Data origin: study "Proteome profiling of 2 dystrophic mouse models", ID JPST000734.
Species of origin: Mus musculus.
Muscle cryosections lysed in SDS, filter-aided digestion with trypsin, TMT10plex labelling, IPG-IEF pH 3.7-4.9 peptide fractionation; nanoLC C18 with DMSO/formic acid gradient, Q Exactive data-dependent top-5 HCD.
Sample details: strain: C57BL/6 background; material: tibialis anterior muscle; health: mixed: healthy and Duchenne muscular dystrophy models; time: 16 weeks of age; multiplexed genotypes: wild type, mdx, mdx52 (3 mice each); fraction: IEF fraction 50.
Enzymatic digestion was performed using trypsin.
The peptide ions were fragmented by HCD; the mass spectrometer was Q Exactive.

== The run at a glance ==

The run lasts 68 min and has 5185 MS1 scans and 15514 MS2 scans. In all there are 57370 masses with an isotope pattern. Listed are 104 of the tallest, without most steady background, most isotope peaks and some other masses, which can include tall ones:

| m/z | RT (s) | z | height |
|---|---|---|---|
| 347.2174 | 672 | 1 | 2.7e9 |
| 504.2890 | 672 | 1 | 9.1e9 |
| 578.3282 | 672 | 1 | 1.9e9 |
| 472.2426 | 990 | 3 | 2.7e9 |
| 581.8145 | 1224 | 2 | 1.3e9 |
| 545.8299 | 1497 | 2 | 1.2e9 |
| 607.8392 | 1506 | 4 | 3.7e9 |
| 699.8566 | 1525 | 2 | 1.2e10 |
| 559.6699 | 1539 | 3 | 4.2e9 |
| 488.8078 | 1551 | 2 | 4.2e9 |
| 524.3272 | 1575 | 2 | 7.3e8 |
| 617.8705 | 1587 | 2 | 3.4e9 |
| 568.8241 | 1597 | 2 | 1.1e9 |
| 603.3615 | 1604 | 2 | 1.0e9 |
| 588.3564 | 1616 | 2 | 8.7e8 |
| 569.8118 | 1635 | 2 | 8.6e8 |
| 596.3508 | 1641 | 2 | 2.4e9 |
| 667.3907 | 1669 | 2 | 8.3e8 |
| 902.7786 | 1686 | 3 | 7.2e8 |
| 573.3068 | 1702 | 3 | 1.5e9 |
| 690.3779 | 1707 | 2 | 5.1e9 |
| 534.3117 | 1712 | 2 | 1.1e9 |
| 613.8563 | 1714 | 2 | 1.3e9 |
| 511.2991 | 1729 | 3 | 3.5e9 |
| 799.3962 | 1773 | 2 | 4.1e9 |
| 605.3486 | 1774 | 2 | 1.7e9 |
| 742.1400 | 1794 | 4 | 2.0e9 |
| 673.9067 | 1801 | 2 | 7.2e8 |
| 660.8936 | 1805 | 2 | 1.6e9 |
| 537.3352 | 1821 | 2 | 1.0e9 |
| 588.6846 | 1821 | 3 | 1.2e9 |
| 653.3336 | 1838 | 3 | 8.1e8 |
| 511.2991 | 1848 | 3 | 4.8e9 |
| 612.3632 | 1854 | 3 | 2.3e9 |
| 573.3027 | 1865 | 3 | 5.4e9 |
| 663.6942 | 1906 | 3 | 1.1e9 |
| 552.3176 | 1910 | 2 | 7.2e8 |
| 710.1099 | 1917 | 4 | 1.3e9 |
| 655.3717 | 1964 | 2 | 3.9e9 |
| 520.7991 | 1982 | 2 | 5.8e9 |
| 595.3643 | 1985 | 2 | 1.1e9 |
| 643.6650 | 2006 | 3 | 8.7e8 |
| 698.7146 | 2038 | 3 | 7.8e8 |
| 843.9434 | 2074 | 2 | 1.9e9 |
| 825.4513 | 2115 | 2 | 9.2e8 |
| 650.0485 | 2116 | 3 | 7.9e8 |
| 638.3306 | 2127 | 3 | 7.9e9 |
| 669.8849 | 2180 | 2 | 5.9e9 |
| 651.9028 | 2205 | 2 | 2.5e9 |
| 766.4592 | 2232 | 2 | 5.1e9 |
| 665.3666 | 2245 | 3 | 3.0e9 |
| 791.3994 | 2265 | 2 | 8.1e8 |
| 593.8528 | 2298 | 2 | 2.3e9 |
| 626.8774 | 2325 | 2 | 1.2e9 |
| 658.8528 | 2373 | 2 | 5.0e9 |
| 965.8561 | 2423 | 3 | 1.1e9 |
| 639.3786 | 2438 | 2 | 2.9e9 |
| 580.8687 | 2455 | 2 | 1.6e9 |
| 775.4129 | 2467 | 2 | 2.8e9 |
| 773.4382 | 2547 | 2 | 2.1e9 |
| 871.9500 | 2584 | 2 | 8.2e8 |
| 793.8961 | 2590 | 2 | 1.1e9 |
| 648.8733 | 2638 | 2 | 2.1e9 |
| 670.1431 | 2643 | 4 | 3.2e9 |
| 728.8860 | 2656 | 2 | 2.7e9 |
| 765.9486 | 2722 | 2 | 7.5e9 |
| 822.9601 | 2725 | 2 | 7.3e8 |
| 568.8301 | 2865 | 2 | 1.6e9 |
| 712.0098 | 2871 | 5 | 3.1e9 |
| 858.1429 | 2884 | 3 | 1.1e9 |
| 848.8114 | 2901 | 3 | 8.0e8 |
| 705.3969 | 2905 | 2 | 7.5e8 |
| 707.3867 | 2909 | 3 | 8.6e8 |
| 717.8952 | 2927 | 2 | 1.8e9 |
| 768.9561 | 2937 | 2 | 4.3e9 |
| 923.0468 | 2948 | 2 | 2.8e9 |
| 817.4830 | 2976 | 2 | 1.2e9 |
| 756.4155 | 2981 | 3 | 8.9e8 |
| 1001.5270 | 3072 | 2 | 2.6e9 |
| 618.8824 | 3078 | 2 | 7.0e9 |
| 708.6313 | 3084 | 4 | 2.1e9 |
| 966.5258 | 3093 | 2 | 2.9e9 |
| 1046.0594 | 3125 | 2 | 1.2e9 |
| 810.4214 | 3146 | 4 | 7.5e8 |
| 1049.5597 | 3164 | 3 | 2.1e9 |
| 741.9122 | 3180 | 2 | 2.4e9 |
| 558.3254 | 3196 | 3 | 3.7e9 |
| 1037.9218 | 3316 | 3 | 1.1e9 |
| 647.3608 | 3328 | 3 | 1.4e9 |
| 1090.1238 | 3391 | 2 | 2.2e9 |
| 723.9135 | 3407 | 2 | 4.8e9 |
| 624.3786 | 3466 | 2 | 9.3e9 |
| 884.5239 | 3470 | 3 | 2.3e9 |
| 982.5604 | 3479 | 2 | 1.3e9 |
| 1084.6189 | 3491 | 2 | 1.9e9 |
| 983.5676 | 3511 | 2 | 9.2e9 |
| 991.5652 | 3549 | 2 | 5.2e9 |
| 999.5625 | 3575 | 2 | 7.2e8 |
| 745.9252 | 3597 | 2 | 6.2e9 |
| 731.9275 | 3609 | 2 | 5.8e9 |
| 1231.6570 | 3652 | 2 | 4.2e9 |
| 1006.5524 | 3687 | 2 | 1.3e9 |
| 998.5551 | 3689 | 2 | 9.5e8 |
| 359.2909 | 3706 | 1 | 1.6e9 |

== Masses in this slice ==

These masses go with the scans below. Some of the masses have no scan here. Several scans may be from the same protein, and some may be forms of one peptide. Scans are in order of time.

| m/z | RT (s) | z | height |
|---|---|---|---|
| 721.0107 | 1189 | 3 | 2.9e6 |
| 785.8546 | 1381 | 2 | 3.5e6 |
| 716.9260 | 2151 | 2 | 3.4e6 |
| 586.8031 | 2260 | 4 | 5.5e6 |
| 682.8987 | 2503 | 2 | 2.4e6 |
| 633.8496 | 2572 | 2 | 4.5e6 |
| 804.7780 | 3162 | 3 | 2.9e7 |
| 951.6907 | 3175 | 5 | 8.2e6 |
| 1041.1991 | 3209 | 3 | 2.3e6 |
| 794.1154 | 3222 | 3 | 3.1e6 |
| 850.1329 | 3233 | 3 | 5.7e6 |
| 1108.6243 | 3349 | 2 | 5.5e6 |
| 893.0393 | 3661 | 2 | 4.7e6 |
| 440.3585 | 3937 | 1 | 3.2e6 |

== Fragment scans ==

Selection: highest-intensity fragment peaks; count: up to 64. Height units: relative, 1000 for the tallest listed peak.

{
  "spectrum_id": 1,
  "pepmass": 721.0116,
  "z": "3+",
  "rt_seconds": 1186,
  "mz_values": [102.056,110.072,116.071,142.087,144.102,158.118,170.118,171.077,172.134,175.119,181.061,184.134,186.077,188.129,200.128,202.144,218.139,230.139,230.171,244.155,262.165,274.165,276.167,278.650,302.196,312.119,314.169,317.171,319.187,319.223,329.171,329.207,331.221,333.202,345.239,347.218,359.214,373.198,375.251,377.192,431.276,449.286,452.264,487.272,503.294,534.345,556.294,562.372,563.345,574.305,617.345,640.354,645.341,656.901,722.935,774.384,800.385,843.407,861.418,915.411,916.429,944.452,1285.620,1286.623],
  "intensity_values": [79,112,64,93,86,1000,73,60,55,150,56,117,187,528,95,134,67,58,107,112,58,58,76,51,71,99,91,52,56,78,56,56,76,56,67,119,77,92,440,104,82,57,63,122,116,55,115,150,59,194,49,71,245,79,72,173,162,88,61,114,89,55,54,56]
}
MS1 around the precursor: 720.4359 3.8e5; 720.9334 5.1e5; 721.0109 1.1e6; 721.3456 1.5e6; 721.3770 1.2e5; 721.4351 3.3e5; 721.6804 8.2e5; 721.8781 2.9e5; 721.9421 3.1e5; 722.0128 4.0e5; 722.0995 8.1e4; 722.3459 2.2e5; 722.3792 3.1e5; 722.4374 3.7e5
Likeliest peptide: [+229.1629]-EQSAESTANVDC[+57.0215]HQVTR [99%]
Source protein: Alpha-protein kinase 2 (Alpk2, Q91ZB0)
What each peak is: 175.119 y1, 276.167 y2, 503.294 y4, 640.354 y5, 800.385 y6, 915.411 y7, 359.214 b1, 487.272 b2, 574.305 b3, 645.341 b4, 774.384 b5, 861.418 b6, 556.294 b3-H2O, 843.407 b6-H2O, 944.452 b7-H2O, 331.221 a1, 617.345 a4, 102.056 imm E, 110.072 imm H, 230.171 tag ion

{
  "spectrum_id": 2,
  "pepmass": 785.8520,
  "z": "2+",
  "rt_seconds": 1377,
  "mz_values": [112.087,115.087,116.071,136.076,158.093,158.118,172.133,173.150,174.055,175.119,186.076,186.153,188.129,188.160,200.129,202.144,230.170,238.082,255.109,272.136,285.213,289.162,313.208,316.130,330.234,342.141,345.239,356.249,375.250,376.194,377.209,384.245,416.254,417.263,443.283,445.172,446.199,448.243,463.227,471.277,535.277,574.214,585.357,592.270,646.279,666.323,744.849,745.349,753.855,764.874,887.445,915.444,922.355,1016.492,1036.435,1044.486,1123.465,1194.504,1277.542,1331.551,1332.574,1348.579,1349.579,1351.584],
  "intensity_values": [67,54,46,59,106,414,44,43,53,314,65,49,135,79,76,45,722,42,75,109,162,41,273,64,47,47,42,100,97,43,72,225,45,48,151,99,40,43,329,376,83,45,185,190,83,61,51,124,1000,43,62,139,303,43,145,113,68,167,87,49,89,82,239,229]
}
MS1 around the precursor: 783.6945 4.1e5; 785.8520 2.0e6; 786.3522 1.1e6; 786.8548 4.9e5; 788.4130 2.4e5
Likeliest peptide: [+229.1629]-M[+15.9949]ASPW[+31.9898]EESSNR [85%]
Source protein: Palmdelphin (Palmd, Q9JHU2)
What each peak is: 175.119 y1, 289.162 y2, 376.194 y3, 463.227 y4, 592.270 y5, 1036.435 y8, 1123.465 y9, 1194.504 y10, 377.209 b1, 448.243 b2, 535.277 b3, 158.093 y1-NH3, 272.136 y2-NH3, 446.199 y4-NH3, 922.355 y7-NH3, 384.245 b2-CH4SO, 471.277 b3-CH4SO, 915.444 b6-CH4SO, 1044.486 b7-CH4SO, 753.855 parent-CH4SO(2+), 445.172 internal PW[+31.9898]E, 574.214 internal PW[+31.9898]EE, 112.087 imm R-NH3, 230.170 tag ion

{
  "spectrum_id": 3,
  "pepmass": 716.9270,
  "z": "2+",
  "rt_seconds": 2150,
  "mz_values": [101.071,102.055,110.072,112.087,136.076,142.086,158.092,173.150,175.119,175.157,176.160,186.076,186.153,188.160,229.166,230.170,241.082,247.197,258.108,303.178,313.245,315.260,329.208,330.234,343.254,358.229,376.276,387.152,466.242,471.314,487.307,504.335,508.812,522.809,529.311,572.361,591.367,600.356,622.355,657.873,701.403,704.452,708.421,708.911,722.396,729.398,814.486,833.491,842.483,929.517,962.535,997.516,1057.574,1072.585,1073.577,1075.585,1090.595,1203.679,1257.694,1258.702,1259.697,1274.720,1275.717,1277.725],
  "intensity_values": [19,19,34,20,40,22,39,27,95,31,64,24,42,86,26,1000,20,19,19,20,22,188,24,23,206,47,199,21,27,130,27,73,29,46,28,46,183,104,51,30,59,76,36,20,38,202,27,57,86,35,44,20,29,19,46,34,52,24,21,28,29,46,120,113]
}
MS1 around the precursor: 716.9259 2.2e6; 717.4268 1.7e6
Likeliest peptide: [+229.1629]-IQEEISQK[+229.1629] [99%]
Source protein: Palmdelphin (Palmd, Q9JHU2)
What each peak is: 376.276 y1, 504.335 y2, 591.367 y3, 704.452 y4, 833.491 y5, 962.535 y6, 1090.595 y7, 343.254 b1, 471.314 b2, 600.356 b3, 729.398 b4, 842.483 b5, 929.517 b6, 1057.574 b7, 487.307 y2-NH3, 1072.585 y7-H2O, 1073.577 y7-NH3, 315.260 a1, 572.361 a3, 701.403 a4, 814.486 a5, 258.108 internal QE, 387.152 internal QEE, 101.071 imm Q, 102.055 imm E, 230.170 tag ion

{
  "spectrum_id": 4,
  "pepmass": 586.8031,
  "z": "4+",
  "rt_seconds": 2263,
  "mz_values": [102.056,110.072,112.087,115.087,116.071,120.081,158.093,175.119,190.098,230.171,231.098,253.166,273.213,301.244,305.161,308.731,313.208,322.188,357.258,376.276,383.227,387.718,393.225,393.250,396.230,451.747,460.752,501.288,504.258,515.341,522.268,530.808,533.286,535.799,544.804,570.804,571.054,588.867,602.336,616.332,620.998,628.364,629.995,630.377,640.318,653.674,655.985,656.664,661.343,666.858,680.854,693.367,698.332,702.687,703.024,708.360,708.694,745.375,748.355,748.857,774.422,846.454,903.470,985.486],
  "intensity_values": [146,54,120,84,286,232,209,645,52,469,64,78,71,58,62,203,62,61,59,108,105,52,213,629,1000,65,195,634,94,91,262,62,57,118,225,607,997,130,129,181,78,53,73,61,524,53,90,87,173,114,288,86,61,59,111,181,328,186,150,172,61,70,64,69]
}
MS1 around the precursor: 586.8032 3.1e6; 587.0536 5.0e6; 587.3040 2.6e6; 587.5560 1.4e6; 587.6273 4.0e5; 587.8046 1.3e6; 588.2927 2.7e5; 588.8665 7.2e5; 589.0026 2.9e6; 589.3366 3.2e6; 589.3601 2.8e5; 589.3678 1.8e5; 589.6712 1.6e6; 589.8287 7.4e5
Likeliest peptide: [+229.1629]-M[+15.9949]K[+229.1629]DTDSE[+14.0157]EEIREAFR [45%] or [+229.1629]-M[+15.9949]K[+229.1629]DTDSEE[+14.0157]EIREAFR [45%]
The doubt is over which residue is modified.
Source protein: Calmodulin-1 (Calm1, P0DP26) (or a close relative)
What each peak is for the first candidate: 175.119 y1, 322.188 y2, 393.225 y3, 522.268 y4, 396.230 y6(2+), 460.752 y7(2+), 640.318 y10(2+), 748.355 y12(2+), 656.664 y14(3+), 533.286 b5(2+), 158.093 y1-NH3, 305.161 y2-NH3, 504.258 y4-H2O, 661.343 y5-NH3, 774.422 y6-NH3, 387.718 y6-NH3(2+), 903.470 y7-NH3, 451.747 y7-H2O(2+), 570.804 parent-CH4SO(4+), 102.056 imm E, 112.087 imm R-NH3, 120.081 imm F, 230.171 tag ion, 571.054 parent-CH4SO(4+) isotope, 748.857 y12(2+) isotope

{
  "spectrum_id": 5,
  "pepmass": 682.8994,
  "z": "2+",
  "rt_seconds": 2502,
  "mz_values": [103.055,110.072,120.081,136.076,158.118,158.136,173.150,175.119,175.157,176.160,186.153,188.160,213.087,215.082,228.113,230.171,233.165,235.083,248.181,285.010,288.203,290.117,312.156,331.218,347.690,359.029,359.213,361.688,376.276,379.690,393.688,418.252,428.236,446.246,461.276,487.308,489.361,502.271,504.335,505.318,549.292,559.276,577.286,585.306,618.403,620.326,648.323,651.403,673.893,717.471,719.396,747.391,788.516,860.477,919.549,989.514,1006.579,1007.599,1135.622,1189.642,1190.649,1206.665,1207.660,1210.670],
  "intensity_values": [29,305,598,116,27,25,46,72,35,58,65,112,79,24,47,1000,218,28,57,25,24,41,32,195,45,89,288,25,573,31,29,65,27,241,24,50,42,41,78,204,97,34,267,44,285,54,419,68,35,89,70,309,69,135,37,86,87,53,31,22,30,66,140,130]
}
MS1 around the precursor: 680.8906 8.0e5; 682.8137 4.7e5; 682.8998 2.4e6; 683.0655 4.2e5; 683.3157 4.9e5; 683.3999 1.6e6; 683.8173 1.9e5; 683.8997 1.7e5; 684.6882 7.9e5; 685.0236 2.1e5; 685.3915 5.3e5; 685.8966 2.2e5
Likeliest peptide: [+229.1629]-ESMAVLEK[+229.1629] [99%]
Source protein: Calcium-binding protein 39 (Cab39, Q06138)
What each peak is: 376.276 y1, 505.318 y2, 618.403 y3, 717.471 y4, 788.516 y5, 919.549 y6, 1006.579 y7, 359.213 b1, 446.246 b2, 577.286 b3, 648.323 b4, 747.391 b5, 860.477 b6, 989.514 b7, 487.308 y2-H2O, 428.236 b2-H2O, 559.276 b3-H2O, 331.218 a1, 418.252 a2, 549.292 a3, 620.326 a4, 719.396 a5, 673.893 parent-H2O(2+), 290.117 internal SMA, 230.171 tag ion

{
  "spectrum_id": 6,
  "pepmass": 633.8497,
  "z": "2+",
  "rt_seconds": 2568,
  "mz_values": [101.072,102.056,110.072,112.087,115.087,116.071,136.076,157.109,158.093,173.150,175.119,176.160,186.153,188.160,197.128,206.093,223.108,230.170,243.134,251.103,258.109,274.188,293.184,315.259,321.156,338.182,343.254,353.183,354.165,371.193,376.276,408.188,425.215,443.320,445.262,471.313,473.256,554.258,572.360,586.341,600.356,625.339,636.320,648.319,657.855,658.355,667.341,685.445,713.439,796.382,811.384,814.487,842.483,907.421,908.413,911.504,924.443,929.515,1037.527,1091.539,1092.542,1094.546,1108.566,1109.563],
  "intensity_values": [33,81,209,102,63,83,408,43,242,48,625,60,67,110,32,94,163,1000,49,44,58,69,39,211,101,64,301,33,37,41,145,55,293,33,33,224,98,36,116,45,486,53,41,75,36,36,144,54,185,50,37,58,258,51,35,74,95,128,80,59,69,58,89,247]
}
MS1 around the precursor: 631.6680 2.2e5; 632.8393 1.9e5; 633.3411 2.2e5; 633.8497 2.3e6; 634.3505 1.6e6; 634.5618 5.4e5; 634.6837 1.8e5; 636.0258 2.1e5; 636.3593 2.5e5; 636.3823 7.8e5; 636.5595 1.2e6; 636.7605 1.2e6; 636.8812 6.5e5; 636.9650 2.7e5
Likeliest peptide: [+229.1629]-LQELESYR [99%]
Source protein: Dehydrogenase/reductase SDR family member 6 (Bdh2, Q8JZV9)
What each peak is: 175.119 y1, 338.182 y2, 425.215 y3, 554.258 y4, 667.341 y5, 796.382 y6, 924.443 y7, 343.254 b1, 471.313 b2, 600.356 b3, 713.439 b4, 842.483 b5, 929.515 b6, 157.109 y1-H2O, 158.093 y1-NH3, 321.156 y2-NH3, 408.188 y3-NH3, 907.421 y7-NH3, 911.504 b6-H2O, 315.259 a1, 443.320 a2, 572.360 a3, 685.445 a4, 814.487 a5, 625.339 parent-NH3(2+), 223.108 internal SY-CO, 243.134 internal EL, 251.103 internal SY, 258.109 internal QE, 353.183 internal QEL-H2O, 371.193 internal QEL, 101.072 imm Q, 102.056 imm E, 112.087 imm R-NH3, 136.076 imm Y, 230.170 tag ion

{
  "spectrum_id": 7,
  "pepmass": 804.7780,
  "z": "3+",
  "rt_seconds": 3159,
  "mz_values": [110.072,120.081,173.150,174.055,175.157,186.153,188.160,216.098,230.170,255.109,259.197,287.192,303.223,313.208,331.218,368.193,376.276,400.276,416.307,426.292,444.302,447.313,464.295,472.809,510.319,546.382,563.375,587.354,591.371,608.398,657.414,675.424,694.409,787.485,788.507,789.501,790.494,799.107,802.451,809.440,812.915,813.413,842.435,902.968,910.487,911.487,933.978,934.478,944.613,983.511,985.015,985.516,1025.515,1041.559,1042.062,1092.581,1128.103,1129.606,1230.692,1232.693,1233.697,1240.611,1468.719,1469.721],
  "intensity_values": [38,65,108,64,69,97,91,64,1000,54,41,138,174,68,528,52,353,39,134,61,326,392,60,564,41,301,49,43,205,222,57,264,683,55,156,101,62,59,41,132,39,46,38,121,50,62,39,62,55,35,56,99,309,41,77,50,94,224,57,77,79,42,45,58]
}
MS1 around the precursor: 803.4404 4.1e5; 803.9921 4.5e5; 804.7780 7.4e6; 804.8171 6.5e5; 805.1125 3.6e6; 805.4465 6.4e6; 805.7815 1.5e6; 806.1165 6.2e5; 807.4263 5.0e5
Likeliest peptide: [+229.1629]-TIFW[+31.9898]TDSQLDRIEVAK[+229.1629] [90%]
Source protein: Nidogen-1 (Nid1, P10493)
What each peak is: 376.276 y1, 447.313 y2, 546.382 y3, 675.424 y4, 788.507 y5, 944.613 y6, 472.809 y6(2+), 694.409 y10(2+), 802.451 y12(2+), 911.487 y13(2+), 985.015 y14(2+), 1041.559 y15(2+), 331.218 b1, 444.302 b2, 591.371 b3, 809.440 b4, 910.487 b5, 1025.515 b6, 1240.611 b8, 1468.719 b10, 812.915 b11(2+), 933.978 b13(2+), 983.511 b14(2+), 657.414 y4-H2O, 464.295 y6-NH3(2+), 902.968 y13-NH3(2+), 426.292 b2-H2O, 303.223 a1, 416.307 a2, 563.375 a3, 799.107 parent-NH3(3+), 216.098 internal SQ, 120.081 imm F, 230.170 tag ion, 813.413 b11(2+) isotope, 934.478 b13(2+) isotope, 985.516 y14(2+) isotope, 1042.062 y15(2+) isotope, 1469.721 b10 isotope

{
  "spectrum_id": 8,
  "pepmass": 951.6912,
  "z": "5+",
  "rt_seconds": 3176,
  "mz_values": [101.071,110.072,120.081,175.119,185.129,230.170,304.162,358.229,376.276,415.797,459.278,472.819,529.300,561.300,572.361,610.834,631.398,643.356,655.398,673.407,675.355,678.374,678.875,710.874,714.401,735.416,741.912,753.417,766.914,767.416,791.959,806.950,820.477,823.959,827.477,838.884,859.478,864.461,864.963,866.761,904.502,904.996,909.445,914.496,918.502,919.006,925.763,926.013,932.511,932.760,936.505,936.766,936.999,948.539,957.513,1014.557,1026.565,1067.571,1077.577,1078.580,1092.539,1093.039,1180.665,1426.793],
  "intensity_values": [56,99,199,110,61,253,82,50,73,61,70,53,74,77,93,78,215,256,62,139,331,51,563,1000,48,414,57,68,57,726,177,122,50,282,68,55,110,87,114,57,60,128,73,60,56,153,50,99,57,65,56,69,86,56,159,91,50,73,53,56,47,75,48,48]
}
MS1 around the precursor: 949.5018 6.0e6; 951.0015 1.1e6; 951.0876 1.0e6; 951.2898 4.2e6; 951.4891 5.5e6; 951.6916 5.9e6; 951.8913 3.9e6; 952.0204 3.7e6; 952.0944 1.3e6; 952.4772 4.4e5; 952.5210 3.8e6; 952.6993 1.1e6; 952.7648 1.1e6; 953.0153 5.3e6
Likeliest peptide: [+229.1629]-QTITFQEC[+57.0215]AHDDARPALPSTQQLSVDSVFVLYNK[+229.1629]EER via the M+3 peak [80%]
Source protein: Nidogen-1 (Nid1, P10493), if the peptide is right
What each peak is: 175.119 y1, 304.162 y2, 904.502 y5, 1067.571 y6, 1426.793 y9, 806.950 y11(2+), 864.461 y12(2+), 957.513 y14(2+), 358.229 b1, 459.278 b2, 572.361 b3, 673.407 b4, 820.477 b5, 948.539 b6, 1077.577 b7, 1092.539 b17(2+), 904.996 y13-H2O(2+), 655.398 b4-H2O, 101.071 imm Q, 110.072 imm H, 120.081 imm F, 230.170 tag ion, 864.963 y12(2+) isotope, 1078.580 b7 isotope, 1093.039 b17(2+) isotope

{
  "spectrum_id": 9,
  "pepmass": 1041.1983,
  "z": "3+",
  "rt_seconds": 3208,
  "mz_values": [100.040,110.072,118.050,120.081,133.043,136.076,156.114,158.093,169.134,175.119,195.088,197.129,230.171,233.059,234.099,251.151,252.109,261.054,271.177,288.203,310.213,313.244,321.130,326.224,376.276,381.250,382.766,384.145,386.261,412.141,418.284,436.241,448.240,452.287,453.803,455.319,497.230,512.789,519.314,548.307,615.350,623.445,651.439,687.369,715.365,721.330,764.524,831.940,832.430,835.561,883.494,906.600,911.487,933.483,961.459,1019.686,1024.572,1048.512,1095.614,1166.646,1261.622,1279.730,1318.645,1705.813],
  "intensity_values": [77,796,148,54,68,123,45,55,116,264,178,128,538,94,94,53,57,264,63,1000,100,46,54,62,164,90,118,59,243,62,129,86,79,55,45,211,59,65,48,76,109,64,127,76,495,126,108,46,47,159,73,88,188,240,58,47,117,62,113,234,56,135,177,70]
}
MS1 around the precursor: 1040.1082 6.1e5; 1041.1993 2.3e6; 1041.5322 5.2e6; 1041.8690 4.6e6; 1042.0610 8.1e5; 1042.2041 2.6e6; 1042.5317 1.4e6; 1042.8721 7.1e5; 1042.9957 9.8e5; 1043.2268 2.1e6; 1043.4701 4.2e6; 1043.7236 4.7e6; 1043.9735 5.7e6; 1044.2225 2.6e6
Likeliest peptide: [+229.1629]-C[+57.0215]PK[+100.0160]PVIAAIHGGC[+57.0215]IGGGVDLVSAC[+57.0215]DIR [90%]
Source protein: Delta(3,5)-Delta(2,4)-dienoyl-CoA isomerase, mitochondrial (Ech1, O35459)
What each peak is: 175.119 y1, 288.203 y2, 721.330 y6, 933.483 y8, 1048.512 y9, 1261.622 y12, 1318.645 y13, 1705.813 y17, 715.365 b3, 911.487 b5, 1024.572 b6, 512.789 b6(2+), 1095.614 b7, 548.307 b7(2+), 1166.646 b8, 1279.730 b9, 158.093 y1-NH3, 271.177 y2-NH3, 687.369 a3, 883.494 a5, 169.134 internal PV-CO, 195.088 internal HG, 197.129 internal PV, 251.151 internal IH, 252.109 internal HGG, 310.213 internal PVI, 381.250 internal PVIA, 412.141 internal HGGC[+57.0215], 452.287 internal PVIAA, 110.072 imm H, 133.043 imm C(cam), 230.171 tag ion

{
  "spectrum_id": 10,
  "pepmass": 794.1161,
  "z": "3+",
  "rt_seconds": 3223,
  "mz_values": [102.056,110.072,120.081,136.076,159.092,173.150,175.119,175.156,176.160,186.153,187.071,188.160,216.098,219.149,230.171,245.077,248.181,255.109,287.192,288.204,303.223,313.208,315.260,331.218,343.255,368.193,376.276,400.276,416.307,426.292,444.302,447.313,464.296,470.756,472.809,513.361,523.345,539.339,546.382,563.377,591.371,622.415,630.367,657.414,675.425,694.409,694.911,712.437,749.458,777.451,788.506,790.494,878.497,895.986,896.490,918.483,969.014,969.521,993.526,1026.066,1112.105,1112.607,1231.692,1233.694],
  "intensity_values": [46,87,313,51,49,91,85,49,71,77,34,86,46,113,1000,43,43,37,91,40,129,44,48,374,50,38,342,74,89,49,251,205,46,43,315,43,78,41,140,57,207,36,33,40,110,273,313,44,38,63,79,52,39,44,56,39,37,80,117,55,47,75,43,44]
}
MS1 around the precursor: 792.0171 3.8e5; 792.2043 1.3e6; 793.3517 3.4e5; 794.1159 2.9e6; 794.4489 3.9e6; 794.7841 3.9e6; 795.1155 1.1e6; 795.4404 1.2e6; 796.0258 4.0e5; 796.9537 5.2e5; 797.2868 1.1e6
Against scan 7, this peptide measures about 31.99 Da lighter. Shared peaks include that scan's b3, y1, y2, y3, y4, y5, y6(2+) and y10(2+). Moved by the same mass, divided by the ion's charge: that scan's b4 to 777.451, b5 to 878.497, b6 to 993.526, y14(2+) to 969.014.
Likeliest peptide: [+229.1629]-TIFWTDSQLDRIEVAK[+229.1629] [99%]
Source protein: Nidogen-1 (Nid1, P10493)
What each peak is: 376.276 y1, 447.313 y2, 546.382 y3, 675.425 y4, 788.506 y5, 472.809 y6(2+), 694.409 y10(2+), 969.014 y14(2+), 331.218 b1, 444.302 b2, 591.371 b3, 777.451 b4, 878.497 b5, 993.526 b6, 657.414 y4-H2O, 464.296 y6-NH3(2+), 426.292 b2-H2O, 303.223 a1, 416.307 a2, 563.377 a3, 749.458 a4, 216.098 internal SQ, 102.056 imm E, 120.081 imm F, 159.092 imm W, 230.171 tag ion, 694.911 y10(2+) isotope, 969.521 y14(2+) isotope

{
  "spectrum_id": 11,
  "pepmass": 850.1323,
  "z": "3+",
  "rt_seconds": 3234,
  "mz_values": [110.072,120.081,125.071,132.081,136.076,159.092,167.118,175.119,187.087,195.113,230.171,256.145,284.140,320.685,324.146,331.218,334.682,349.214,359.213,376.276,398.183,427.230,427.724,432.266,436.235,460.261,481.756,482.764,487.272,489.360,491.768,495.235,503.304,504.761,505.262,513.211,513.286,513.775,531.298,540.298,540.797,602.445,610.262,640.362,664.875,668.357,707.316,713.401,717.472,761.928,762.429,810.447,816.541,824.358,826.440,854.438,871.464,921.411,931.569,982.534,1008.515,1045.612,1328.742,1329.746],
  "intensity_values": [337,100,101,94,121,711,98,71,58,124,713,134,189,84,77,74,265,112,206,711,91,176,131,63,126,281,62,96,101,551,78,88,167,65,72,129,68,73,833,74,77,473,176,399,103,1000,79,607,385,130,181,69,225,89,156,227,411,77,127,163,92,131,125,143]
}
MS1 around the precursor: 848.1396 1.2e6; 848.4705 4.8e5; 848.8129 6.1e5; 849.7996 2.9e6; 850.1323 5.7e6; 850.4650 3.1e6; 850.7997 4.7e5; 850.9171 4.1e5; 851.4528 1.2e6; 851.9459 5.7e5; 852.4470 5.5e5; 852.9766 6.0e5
Likeliest peptide: unassigned

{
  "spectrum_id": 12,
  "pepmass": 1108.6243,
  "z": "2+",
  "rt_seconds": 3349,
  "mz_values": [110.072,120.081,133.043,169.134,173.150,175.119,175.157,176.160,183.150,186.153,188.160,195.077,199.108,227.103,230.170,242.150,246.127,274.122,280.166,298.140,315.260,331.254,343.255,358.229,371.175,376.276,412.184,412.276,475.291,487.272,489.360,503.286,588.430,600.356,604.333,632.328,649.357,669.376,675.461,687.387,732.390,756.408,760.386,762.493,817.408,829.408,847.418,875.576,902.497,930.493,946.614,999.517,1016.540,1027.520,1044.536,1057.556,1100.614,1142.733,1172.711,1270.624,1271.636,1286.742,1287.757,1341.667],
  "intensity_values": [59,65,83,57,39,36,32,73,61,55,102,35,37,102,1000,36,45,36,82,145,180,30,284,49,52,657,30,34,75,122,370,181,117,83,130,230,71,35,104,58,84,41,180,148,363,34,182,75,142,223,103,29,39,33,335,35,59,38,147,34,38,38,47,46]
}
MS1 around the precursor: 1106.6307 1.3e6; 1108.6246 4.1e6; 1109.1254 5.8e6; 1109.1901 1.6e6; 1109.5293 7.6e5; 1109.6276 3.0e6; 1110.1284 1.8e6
Likeliest peptide: [+229.1629]-LC[+57.0215]EQGINPEALSSVIK[+229.1629] [99%]
Source protein: Mitotic-spindle organizing protein 1 (Mzt1, Q8BUR9)
What each peak is: 376.276 y1, 489.360 y2, 588.430 y3, 675.461 y4, 762.493 y5, 875.576 y6, 946.614 y7, 1172.711 y9, 1286.742 y10, 343.255 b1, 503.286 b2, 632.328 b3, 760.386 b4, 817.408 b5, 930.493 b6, 1044.536 b7, 1270.624 b9, 1341.667 b10, 315.260 a1, 475.291 a2, 604.333 a3, 732.390 a4, 902.497 a6, 1016.540 a7, 199.108 internal PE-CO, 227.103 internal PE, 298.140 internal PEA, 412.184 internal NPEA, 133.043 imm C(cam), 230.170 tag ion, 1271.636 b9 isotope

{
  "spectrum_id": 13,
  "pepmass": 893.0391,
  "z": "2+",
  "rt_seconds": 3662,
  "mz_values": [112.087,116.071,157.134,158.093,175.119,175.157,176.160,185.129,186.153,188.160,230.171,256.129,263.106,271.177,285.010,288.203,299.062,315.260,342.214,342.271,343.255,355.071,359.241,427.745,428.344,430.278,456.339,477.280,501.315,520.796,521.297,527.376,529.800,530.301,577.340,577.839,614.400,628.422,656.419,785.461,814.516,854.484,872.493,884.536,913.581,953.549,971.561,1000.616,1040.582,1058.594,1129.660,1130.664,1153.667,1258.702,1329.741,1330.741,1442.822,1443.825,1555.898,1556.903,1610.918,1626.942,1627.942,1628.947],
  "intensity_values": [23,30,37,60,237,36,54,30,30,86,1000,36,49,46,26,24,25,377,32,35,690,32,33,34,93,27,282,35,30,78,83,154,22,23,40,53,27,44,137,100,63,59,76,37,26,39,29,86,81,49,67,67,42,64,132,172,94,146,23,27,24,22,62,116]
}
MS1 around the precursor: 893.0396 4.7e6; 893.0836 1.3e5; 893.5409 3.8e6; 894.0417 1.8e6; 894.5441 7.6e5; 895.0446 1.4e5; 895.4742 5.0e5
Likeliest peptide: [+229.1629]-LIAEESVSLLAAALR [99%]
Source protein: Monofunctional C1-tetrahydrofolate synthase, mitochondrial (Mthfd1l, Q3V3R1)
What each peak is: 175.119 y1, 288.203 y2, 359.241 y3, 430.278 y4, 501.315 y5, 614.400 y6, 814.516 y8, 913.581 y9, 1000.616 y10, 1129.660 y11, 1258.702 y12, 1329.741 y13, 1442.822 y14, 343.255 b1, 456.339 b2, 527.376 b3, 656.419 b4, 785.461 b5, 872.493 b6, 971.561 b7, 1058.594 b8, 158.093 y1-NH3, 271.177 y2-NH3, 342.214 y3-NH3, 854.484 b6-H2O, 953.549 b7-H2O, 1040.582 b8-H2O, 1153.667 b9-H2O, 315.260 a1, 428.344 a2, 628.422 a4, 157.134 internal IA-CO, 185.129 internal IA, 112.087 imm R-NH3, 230.171 tag ion, 1130.664 y11 isotope, 1330.741 y13 isotope, 1443.825 y14 isotope

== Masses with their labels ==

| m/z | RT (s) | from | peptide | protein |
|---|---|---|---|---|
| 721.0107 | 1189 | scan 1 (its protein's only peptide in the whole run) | [+229.1629]-EQSAESTANVDC[+57.0215]HQVTR | Alpk2 (rests on one peptide) |
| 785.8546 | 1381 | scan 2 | [+229.1629]-M[+15.9949]ASPW[+31.9898]EESSNR | Palmd |
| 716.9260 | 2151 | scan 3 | [+229.1629]-IQEEISQK[+229.1629] | Palmd |
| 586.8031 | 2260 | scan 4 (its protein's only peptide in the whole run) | [+229.1629]-M[+15.9949]K[+229.1629]DTDSE[+14.0157]EEIREAFR (site uncertain) | Calm1 (or a close relative) (rests on one peptide) |
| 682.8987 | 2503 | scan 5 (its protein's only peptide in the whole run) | [+229.1629]-ESMAVLEK[+229.1629] | Cab39 (rests on one peptide) |
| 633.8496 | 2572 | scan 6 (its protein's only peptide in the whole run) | [+229.1629]-LQELESYR | Bdh2 (rests on one peptide) |
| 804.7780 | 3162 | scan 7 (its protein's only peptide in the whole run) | [+229.1629]-TIFW[+31.9898]TDSQLDRIEVAK[+229.1629] | Nid1 (rests on one peptide) |
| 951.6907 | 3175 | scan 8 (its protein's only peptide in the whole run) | [+229.1629]-QTITFQEC[+57.0215]AHDDARPALPSTQQLSVDSVFVLYNK[+229.1629]EER via the M+3 peak (uncertain) | Nid1, if the peptide is right (rests on one peptide) |
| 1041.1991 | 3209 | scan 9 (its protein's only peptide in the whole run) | [+229.1629]-C[+57.0215]PK[+100.0160]PVIAAIHGGC[+57.0215]IGGGVDLVSAC[+57.0215]DIR | Ech1 (rests on one peptide) |
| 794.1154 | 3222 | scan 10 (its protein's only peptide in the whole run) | [+229.1629]-TIFWTDSQLDRIEVAK[+229.1629] | Nid1 (rests on one peptide) |
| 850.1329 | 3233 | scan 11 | unlabelled | - |
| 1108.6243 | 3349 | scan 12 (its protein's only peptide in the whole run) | [+229.1629]-LC[+57.0215]EQGINPEALSSVIK[+229.1629] | Mzt1 (rests on one peptide) |
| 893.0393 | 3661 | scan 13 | [+229.1629]-LIAEESVSLLAAALR | Mthfd1l |
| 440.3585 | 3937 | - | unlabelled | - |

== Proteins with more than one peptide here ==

- Scans 2 and 3: 2 peptides of Palmdelphin (Palmd, Q9JHU2). These scans cover residues 20-27 and 347-357 of its 551 residues.